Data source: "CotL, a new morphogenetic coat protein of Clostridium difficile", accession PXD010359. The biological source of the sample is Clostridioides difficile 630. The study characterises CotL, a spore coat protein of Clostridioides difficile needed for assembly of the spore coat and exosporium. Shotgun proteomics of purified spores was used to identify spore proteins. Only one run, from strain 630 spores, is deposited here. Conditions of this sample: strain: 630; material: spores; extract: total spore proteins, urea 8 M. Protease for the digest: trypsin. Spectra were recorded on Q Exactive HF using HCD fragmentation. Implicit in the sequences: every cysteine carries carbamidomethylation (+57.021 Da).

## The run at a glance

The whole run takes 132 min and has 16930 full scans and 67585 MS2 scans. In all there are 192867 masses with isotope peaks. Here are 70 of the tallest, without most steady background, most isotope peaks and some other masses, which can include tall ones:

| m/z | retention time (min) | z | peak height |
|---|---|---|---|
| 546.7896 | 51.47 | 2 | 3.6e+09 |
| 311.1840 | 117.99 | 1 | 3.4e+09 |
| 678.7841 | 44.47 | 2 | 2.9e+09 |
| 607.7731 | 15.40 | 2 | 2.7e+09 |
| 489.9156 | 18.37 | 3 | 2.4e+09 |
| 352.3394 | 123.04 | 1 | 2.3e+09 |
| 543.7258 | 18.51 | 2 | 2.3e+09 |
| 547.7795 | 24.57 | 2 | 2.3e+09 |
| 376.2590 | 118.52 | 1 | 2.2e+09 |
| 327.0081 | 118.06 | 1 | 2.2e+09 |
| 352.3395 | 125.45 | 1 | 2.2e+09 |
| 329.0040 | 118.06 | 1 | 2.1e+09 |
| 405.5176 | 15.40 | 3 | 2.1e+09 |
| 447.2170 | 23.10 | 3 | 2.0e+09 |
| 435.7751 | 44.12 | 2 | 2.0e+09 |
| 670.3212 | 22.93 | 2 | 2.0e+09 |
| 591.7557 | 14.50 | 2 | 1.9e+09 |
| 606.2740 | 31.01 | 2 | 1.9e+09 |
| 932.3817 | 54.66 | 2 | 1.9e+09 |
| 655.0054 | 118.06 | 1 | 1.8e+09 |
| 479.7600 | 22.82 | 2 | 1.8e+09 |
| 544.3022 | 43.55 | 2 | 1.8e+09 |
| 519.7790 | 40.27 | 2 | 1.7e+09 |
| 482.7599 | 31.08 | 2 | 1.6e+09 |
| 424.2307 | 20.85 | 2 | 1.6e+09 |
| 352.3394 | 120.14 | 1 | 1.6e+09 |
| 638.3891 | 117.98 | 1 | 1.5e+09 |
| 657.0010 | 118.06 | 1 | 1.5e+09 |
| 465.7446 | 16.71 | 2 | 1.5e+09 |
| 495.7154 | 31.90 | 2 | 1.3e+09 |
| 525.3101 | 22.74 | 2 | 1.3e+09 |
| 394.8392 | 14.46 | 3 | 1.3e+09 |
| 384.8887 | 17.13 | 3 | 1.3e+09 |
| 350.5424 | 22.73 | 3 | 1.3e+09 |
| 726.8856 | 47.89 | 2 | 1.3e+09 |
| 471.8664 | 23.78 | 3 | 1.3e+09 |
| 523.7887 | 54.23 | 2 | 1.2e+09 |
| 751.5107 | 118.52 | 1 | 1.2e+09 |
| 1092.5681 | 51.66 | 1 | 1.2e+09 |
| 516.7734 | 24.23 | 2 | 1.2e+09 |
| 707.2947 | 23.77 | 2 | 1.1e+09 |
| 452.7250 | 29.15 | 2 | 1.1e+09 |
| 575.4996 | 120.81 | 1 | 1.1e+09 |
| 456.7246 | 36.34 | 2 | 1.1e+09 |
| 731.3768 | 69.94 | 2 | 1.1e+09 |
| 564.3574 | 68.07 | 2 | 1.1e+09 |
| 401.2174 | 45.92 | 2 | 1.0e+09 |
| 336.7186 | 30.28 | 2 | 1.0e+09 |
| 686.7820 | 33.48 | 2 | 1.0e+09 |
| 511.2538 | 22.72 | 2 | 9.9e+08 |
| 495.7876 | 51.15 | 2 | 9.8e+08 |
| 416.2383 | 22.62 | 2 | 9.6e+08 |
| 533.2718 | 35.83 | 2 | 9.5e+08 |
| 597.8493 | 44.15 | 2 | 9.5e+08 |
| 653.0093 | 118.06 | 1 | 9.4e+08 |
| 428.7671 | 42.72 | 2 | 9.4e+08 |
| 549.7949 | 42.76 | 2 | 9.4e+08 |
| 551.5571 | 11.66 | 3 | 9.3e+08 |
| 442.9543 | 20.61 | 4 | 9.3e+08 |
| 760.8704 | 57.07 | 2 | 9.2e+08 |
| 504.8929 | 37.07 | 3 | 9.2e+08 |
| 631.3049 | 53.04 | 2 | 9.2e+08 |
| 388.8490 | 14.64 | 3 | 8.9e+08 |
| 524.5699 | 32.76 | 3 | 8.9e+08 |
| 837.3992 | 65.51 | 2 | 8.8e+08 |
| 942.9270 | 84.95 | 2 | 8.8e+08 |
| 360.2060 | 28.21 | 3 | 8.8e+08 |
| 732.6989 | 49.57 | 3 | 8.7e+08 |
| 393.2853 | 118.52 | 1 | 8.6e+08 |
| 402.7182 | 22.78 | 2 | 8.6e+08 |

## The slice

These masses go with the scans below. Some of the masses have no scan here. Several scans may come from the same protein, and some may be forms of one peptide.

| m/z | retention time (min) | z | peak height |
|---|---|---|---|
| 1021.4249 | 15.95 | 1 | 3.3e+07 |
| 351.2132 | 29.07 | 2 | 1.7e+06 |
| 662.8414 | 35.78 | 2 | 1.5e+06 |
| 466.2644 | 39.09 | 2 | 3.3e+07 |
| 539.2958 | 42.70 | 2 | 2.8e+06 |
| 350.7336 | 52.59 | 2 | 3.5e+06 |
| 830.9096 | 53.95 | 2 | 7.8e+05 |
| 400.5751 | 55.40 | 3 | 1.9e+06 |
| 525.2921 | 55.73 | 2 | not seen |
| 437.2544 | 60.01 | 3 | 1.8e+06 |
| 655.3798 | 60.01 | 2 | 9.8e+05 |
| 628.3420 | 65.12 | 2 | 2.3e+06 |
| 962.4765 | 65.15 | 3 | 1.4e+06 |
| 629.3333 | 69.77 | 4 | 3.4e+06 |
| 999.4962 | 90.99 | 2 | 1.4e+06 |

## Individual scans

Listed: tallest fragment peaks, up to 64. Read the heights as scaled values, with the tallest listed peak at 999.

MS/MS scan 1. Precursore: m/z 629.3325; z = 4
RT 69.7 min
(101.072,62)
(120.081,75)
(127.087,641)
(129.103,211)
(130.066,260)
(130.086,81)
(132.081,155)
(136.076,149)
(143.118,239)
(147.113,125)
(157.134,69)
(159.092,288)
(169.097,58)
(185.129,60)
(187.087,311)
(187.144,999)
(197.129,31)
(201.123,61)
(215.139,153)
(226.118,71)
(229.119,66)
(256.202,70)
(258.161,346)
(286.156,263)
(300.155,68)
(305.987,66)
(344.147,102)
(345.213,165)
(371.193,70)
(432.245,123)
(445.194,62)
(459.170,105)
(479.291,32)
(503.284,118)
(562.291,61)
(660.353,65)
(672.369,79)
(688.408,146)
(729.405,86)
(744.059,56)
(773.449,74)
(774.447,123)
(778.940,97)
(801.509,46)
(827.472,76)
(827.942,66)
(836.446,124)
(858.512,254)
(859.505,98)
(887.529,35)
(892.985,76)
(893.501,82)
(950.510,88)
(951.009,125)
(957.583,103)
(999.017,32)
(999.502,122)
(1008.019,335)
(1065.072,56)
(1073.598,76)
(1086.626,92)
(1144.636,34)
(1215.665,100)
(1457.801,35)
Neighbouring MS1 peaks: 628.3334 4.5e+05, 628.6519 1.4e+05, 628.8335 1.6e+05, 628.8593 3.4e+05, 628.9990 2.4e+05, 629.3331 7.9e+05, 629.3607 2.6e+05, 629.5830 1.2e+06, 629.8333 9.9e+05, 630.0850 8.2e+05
Proposed sequence: no confident match

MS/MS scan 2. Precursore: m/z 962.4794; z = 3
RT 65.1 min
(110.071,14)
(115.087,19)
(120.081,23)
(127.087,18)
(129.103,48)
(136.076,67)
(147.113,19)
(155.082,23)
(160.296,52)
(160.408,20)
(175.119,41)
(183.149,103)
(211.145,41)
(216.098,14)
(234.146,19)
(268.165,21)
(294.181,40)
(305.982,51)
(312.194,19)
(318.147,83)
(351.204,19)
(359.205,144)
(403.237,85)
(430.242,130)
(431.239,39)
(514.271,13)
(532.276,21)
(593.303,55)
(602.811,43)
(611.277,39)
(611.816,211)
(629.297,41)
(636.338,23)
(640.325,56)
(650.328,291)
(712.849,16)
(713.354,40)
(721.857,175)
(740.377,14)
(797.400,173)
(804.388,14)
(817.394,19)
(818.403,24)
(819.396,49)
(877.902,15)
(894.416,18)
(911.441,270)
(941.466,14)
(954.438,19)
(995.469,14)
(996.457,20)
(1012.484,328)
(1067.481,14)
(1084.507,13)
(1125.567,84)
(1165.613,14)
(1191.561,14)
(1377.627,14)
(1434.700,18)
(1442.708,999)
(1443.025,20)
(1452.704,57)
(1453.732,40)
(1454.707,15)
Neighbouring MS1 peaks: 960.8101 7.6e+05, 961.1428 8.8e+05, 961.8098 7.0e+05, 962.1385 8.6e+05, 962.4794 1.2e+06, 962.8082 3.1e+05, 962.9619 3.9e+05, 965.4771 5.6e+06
Proposed sequence: not identified

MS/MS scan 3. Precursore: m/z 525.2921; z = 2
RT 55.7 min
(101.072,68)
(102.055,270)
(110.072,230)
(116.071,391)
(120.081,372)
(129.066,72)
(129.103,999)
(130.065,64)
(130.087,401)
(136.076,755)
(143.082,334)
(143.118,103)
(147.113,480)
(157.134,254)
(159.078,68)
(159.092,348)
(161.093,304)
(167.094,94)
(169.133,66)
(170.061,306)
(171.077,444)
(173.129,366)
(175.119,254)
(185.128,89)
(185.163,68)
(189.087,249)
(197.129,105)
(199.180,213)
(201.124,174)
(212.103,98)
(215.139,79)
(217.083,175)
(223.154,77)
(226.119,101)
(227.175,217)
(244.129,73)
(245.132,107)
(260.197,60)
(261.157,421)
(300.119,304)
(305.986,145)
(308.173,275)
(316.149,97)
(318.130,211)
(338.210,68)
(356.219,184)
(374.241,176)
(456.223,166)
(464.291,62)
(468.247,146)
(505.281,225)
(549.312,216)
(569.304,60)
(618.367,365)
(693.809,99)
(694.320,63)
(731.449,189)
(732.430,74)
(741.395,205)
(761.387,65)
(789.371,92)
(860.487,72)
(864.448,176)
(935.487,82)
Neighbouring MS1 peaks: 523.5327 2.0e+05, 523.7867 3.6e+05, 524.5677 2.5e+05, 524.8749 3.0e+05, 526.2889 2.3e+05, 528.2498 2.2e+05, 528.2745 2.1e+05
Proposed sequence: STEILMLNK selected as M+1 [99%]
Fragment assignments: 147.11 y1, 261.16 y2, 374.24 y3, 505.28 y4, 618.37 y5, 731.45 y6, 860.49 y7, 189.09 b2, 318.13 b3, 129.10 y1-H2O, 130.09 y1-NH3, 244.13 y2-NH3, 171.08 b2-H2O, 300.12 b3-H2O, 161.09 a2, 338.21 internal EIL-H2O, 356.22 internal EIL, 102.06 imm. E

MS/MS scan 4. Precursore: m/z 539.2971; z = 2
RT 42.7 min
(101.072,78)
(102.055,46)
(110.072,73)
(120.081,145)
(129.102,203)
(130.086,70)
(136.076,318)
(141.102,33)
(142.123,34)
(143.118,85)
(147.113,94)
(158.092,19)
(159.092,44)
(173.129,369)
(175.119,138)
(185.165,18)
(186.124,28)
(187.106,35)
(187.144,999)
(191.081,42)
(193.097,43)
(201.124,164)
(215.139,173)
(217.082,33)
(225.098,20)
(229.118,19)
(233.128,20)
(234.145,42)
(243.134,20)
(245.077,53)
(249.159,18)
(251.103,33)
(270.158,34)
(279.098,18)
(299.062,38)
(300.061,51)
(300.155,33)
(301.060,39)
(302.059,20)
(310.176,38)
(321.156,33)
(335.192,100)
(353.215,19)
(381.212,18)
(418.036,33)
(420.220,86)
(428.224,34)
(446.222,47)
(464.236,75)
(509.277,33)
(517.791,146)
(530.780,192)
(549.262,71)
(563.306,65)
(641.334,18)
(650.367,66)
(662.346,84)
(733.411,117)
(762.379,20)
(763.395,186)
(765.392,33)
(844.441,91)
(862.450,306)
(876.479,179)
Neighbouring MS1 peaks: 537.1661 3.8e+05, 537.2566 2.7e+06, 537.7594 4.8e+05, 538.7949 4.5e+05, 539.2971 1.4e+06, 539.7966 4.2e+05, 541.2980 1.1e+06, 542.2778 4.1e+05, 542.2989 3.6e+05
Proposed sequence: TIEGLVETSK selected as M+1 [99%]
Fragment assignments: 147.11 y1, 234.15 y2, 335.19 y3, 464.24 y4, 563.31 y5, 733.41 y7, 862.45 y8, 215.14 b2, 129.10 y1-H2O, 130.09 y1-NH3, 446.22 y4-H2O, 844.44 y8-H2O, 187.14 a2, 300.16 internal IEG, 102.06 imm. E

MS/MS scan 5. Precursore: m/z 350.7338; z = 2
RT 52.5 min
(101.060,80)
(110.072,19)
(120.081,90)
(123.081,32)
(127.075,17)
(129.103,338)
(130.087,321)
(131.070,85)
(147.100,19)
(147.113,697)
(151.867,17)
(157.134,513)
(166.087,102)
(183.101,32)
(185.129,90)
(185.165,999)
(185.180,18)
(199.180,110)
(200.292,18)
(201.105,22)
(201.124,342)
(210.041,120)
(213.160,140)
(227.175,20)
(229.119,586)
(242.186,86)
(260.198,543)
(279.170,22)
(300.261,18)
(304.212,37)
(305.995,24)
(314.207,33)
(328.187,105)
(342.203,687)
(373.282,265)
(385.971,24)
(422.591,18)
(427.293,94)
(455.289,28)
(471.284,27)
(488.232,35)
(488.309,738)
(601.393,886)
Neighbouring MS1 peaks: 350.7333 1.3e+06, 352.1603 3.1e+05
Proposed sequence: unknown

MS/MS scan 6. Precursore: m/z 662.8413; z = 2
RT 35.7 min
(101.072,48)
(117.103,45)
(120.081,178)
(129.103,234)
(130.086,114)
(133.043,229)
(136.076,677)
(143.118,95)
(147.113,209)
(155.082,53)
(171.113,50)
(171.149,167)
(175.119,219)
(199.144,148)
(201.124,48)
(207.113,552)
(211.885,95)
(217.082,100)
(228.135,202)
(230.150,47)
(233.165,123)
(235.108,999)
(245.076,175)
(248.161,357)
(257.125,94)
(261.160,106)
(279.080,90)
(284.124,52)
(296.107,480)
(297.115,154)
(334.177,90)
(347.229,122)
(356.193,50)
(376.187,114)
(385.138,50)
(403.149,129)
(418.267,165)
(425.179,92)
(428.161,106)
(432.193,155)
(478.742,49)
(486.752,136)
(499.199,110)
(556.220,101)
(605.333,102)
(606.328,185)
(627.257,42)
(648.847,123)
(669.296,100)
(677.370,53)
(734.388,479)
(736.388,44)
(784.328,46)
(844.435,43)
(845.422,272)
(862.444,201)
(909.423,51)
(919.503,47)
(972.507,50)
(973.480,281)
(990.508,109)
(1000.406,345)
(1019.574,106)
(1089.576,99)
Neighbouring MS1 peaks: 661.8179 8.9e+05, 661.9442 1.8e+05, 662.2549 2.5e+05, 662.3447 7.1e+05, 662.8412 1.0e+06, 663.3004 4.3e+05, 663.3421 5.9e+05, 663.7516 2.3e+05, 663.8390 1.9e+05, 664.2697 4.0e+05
Proposed sequence: YAVQQGAGMAVTK selected as M+1 [99%]
Fragment assignments: 147.11 y1, 248.16 y2, 347.23 y3, 418.27 y4, 606.33 y6, 677.37 y7, 734.39 y8, 862.44 y9, 990.51 y10, 1089.58 y11, 235.11 b2, 334.18 b3, 129.10 y1-H2O, 130.09 y1-NH3, 230.15 y2-H2O, 844.44 y9-H2O, 845.42 y9-NH3, 973.48 y10-NH3, 486.75 y10-H2O(2+), 207.11 a2, 143.12 internal AV-CO, 171.11 internal AV, 201.12 internal VT, 228.14 internal VQ, 257.13 internal QQ, 356.19 internal VQQ, 101.07 imm. Q, 136.08 imm. Y

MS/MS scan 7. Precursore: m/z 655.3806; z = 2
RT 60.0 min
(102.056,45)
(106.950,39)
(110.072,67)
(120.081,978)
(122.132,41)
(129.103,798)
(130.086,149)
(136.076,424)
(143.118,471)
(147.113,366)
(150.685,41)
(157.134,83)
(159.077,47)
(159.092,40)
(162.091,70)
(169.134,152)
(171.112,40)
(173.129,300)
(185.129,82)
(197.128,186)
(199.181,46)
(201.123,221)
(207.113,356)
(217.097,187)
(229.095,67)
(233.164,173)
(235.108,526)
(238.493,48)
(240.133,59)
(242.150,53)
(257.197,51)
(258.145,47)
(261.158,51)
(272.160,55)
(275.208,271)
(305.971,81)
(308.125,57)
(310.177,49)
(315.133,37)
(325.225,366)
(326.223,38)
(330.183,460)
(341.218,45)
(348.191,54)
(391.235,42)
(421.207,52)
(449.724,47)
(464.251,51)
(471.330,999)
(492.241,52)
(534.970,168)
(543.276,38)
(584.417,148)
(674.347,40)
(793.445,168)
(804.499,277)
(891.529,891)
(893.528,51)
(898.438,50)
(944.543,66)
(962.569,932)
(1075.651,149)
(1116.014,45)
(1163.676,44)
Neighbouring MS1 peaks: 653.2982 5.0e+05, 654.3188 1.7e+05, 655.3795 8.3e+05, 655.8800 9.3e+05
Proposed sequence: FSIASGYLPVKK [99%]
Fragment assignments: 147.11 y1, 275.21 y2, 471.33 y4, 584.42 y5, 804.50 y7, 891.53 y8, 962.57 y9, 1075.65 y10, 235.11 b2, 348.19 b3, 129.10 y1-H2O, 130.09 y1-NH3, 257.20 y2-H2O, 217.10 b2-H2O, 330.18 b3-H2O, 207.11 a2, 157.13 internal IA-CO, 159.08 internal AS, 169.13 internal PV-CO, 173.13 internal SI-CO, 185.13 internal IA, 197.13 internal PV, 201.12 internal SI, 272.16 internal SIA, 308.13 internal SGY, 325.23 internal PVK, 421.21 internal SGYL, 120.08 imm. F, 136.08 imm. Y

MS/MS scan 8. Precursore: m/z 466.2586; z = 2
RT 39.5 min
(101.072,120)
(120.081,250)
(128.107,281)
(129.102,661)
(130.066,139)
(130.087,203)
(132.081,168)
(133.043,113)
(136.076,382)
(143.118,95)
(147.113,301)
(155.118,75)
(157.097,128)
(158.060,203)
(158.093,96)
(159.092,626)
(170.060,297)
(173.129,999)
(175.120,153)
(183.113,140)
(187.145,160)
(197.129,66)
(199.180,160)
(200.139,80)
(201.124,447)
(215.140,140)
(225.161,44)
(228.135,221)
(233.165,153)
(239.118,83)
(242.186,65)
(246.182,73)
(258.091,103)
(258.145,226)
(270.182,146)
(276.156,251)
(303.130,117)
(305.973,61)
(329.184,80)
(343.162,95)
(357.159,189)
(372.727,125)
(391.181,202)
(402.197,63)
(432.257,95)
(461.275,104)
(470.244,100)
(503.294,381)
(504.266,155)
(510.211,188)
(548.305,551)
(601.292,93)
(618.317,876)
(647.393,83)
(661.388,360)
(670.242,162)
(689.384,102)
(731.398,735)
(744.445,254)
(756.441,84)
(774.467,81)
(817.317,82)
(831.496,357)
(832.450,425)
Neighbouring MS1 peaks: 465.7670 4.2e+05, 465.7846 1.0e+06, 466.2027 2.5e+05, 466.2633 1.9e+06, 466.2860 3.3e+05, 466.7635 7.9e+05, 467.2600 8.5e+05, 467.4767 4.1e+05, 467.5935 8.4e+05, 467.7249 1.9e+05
Proposed sequence: VTLNIDEK [99%]
Fragment assignments: 147.11 y1, 276.16 y2, 391.18 y3, 504.27 y4, 618.32 y5, 731.40 y6, 832.45 y7, 201.12 b2, 129.10 y1-H2O, 130.09 y1-NH3, 258.15 y2-H2O, 601.29 y5-NH3, 183.11 b2-H2O, 173.13 a2, 329.18 internal TLN, 343.16 internal NID

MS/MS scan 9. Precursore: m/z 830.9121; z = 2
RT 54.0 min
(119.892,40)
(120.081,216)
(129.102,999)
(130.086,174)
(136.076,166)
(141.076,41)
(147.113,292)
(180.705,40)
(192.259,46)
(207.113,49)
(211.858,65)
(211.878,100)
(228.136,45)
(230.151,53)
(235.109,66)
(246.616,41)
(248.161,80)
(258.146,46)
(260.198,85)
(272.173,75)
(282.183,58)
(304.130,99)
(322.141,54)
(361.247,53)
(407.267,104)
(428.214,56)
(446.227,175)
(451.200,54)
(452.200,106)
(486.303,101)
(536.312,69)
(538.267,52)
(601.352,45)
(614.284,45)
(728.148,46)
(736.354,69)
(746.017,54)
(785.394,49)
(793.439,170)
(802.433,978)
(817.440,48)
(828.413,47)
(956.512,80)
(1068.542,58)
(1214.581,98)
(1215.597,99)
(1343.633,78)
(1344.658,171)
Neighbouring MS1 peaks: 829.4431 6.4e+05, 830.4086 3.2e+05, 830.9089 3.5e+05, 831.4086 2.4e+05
Proposed sequence: STKEEEYASVEFLK selected as M+1 [99%]
Fragment assignments: 147.11 y1, 260.20 y2, 407.27 y3, 536.31 y4, 793.44 y7, 956.51 y8, 1214.58 y10, 1343.63 y11, 446.23 b4, 129.10 y1-H2O, 130.09 y1-NH3, 1068.54 y9-NH3, 428.21 b4-H2O, 258.15 internal ASV, 304.13 internal YAS-H2O, 322.14 internal YAS, 120.08 imm. F, 136.08 imm. Y

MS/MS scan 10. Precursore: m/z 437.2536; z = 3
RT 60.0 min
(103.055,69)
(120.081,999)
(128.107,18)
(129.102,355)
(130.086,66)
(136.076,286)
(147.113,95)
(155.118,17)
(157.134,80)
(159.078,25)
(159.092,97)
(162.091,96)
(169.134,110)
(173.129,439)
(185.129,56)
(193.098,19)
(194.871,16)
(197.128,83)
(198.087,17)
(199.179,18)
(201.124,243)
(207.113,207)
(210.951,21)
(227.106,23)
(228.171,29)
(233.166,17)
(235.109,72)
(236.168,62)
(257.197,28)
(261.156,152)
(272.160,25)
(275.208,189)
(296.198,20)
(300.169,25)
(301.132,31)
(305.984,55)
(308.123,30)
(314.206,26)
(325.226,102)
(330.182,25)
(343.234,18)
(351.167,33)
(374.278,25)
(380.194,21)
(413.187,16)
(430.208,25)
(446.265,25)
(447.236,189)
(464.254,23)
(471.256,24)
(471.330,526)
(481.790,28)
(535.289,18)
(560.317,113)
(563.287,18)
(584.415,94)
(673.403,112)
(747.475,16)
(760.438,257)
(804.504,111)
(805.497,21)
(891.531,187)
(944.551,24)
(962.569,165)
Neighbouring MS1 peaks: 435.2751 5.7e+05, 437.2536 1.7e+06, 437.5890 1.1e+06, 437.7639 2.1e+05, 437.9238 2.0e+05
The same neutral mass as scan 7, in a different charge state and at about the same time. Recurring here: scan 7's b2, y1, y2, y4, y5, y7, y8 and y9.
Proposed sequence: FSIASGYLPVKK [99%]
Fragment assignments: 147.11 y1, 275.21 y2, 374.28 y3, 471.33 y4, 236.17 y4(2+), 584.42 y5, 747.48 y6, 804.50 y7, 891.53 y8, 446.27 y8(2+), 962.57 y9, 481.79 y9(2+), 235.11 b2, 563.29 b6, 129.10 y1-H2O, 130.09 y1-NH3, 257.20 y2-H2O, 944.55 y9-H2O, 330.18 b3-H2O, 207.11 a2, 535.29 a6, 157.13 internal IA-CO, 159.08 internal AS, 169.13 internal PV-CO, 185.13 internal IA, 197.13 internal PV, 228.17 internal VK, 272.16 internal SIA, 308.12 internal SGY, 325.23 internal PVK, 120.08 imm. F, 136.08 imm. Y
Likely interfering peptide: ISIIWNK (2+, m/z 437.26): 201.12 b2, 261.16 y2, 314.21 b3, 447.24 y3, 560.32 y4, 673.40 y5, 760.44 y6

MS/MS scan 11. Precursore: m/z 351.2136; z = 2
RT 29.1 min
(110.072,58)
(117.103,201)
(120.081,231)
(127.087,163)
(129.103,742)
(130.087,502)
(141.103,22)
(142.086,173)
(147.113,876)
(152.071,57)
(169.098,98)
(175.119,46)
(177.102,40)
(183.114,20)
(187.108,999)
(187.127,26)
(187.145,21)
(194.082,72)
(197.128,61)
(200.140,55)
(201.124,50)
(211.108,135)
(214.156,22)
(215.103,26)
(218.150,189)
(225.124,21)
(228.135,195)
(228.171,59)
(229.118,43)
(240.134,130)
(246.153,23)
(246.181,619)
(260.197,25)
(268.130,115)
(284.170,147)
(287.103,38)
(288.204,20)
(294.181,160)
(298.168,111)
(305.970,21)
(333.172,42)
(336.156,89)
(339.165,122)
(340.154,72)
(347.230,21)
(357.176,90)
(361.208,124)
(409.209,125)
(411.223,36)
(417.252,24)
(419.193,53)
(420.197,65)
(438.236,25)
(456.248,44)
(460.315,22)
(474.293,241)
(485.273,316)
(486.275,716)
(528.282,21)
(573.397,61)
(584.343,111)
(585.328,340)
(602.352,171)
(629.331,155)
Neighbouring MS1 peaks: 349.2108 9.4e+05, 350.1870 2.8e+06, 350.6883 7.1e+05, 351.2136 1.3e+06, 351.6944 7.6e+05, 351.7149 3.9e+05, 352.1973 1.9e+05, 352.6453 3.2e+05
Proposed sequence: GIGEVVK [40%]; alternatively anything else [60%]
Fragment assignments: 147.11 y1, 246.18 y2, 474.29 y4, 228.14 b3, 357.18 b4, 456.25 b5, 129.10 y1-H2O, 130.09 y1-NH3, 228.17 y2-H2O, 339.17 b4-H2O, 438.24 b5-H2O, 200.14 a3

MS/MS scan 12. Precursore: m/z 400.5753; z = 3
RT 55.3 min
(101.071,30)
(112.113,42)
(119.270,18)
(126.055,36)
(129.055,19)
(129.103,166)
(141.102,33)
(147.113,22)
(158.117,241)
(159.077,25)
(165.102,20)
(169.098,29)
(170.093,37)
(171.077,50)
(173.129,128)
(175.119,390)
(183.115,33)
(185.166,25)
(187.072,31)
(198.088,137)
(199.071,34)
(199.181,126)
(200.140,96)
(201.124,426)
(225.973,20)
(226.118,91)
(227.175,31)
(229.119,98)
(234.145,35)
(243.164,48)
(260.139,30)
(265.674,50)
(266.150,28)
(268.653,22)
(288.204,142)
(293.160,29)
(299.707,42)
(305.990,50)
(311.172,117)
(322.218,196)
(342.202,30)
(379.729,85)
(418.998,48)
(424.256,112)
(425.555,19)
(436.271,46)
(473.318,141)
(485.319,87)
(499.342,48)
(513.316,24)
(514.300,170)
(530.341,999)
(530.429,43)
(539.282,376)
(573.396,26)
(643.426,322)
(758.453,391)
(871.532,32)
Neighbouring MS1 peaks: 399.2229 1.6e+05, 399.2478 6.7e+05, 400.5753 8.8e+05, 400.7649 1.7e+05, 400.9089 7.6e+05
Proposed sequence: KEALEVLKNR [55%]; alternatively anything else [45%]
Fragment assignments: 175.12 y1, 530.34 y4, 265.67 y4(2+), 758.45 y6, 379.73 y6(2+), 871.53 y7, 436.27 y7(2+), 513.32 y4-NH3, 311.17 b3-H2O, 424.26 b4-H2O, 342.20 internal LEV

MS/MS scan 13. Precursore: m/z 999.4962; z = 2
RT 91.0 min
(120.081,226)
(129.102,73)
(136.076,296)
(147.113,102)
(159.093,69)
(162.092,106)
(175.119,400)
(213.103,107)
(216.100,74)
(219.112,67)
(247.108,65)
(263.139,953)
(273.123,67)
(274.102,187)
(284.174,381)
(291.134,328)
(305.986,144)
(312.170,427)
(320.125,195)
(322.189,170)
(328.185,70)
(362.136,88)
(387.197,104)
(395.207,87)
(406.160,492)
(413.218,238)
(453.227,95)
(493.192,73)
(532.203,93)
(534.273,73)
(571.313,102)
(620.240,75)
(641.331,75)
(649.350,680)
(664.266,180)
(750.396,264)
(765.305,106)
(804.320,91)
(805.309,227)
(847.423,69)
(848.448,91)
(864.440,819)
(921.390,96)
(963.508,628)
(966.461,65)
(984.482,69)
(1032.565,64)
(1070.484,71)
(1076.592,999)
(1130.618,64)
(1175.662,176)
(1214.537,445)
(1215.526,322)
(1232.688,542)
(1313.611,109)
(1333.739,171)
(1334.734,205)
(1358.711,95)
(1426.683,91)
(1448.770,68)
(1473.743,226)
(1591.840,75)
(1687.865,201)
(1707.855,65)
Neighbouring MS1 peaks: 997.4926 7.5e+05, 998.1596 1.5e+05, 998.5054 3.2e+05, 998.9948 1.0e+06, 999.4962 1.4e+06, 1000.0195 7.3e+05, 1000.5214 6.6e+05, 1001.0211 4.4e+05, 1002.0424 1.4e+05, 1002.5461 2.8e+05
Proposed sequence: TGDILALVGSSSGAAYFPDR selected as M+1 [65%]; alternatively anything else [35%]
Fragment assignments: 175.12 y1, 387.20 y3, 534.27 y4, 1070.48 y10, 1214.54 y12, 1313.61 y13, 1426.68 y14, 274.10 b3, 571.31 b6, 1707.86 b18, 273.12 y2-NH3, 120.08 imm. F, 136.08 imm. Y

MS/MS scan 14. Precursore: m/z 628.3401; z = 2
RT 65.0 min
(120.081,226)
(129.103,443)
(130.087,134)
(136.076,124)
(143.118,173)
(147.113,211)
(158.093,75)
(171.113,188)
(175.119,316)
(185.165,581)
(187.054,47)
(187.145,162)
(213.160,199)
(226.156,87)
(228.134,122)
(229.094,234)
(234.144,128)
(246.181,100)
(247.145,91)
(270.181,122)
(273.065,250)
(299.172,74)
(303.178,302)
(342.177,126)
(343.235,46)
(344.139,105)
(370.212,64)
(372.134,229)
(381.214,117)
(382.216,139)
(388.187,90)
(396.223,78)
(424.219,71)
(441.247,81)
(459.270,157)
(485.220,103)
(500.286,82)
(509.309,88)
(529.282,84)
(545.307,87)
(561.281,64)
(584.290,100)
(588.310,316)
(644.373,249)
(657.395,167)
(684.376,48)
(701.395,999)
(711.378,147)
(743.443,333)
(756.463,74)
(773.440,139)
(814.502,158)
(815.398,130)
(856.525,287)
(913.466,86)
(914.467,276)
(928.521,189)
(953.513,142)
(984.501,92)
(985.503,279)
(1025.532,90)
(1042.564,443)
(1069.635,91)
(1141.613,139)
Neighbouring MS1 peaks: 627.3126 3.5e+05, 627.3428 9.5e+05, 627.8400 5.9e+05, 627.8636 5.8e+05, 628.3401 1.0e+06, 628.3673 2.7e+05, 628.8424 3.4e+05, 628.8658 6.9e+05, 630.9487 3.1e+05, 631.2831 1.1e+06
Proposed sequence: VNNINIGEVQR [99%]
Fragment assignments: 175.12 y1, 303.18 y2, 588.31 y5, 701.40 y6, 928.52 y8, 1042.56 y9, 441.25 b4, 953.51 b9, 158.09 y1-NH3, 1025.53 y9-NH3, 424.22 b4-NH3, 342.18 internal NNI

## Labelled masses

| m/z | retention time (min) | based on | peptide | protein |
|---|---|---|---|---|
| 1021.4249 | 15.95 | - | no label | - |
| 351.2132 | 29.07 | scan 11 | GIGEVVK (only a guess) | yqbO, if the peptide is right |
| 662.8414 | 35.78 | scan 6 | YAVQQGAGMAVTK selected as M+1 | Lipoprotein (Q189U5) |
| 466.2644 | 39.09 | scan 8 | VTLNIDEK | Lipoprotein (Q189U5) |
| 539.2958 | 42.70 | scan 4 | TIEGLVETSK selected as M+1 | Lipoprotein (Q189U5) |
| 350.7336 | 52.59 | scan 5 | no label | - |
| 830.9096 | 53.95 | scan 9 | STKEEEYASVEFLK selected as M+1 | Lipoprotein (Q189U5) |
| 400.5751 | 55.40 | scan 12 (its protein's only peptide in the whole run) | KEALEVLKNR (uncertain) | nfrA1, if the peptide is right (rests on one peptide) |
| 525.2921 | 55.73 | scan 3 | STEILMLNK selected as M+1 | Lipoprotein (Q189U5) |
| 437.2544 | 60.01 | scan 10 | FSIASGYLPVKK | Lipoprotein (Q189U5) |
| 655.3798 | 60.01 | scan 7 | FSIASGYLPVKK | Lipoprotein (Q189U5) |
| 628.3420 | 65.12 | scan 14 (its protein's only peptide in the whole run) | VNNINIGEVQR | Tagatose-6-phosphate kinase (Q180U9) (rests on one peptide) |
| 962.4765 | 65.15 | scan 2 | no label | - |
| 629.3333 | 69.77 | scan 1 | no label | - |
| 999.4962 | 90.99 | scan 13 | TGDILALVGSSSGAAYFPDR selected as M+1 (uncertain) | Lipoprotein (Q189U5), if the peptide is right |

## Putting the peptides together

- Scans 3, 4, 6, 7, 8, 9 and 10: 6 peptides of Lipoprotein (CD630_07470, Q189U5). These scans cover residues 160-168, 187-196, 244-251, 328-354 and 365-376 of its 486 residues. Scan 13 may belong here too.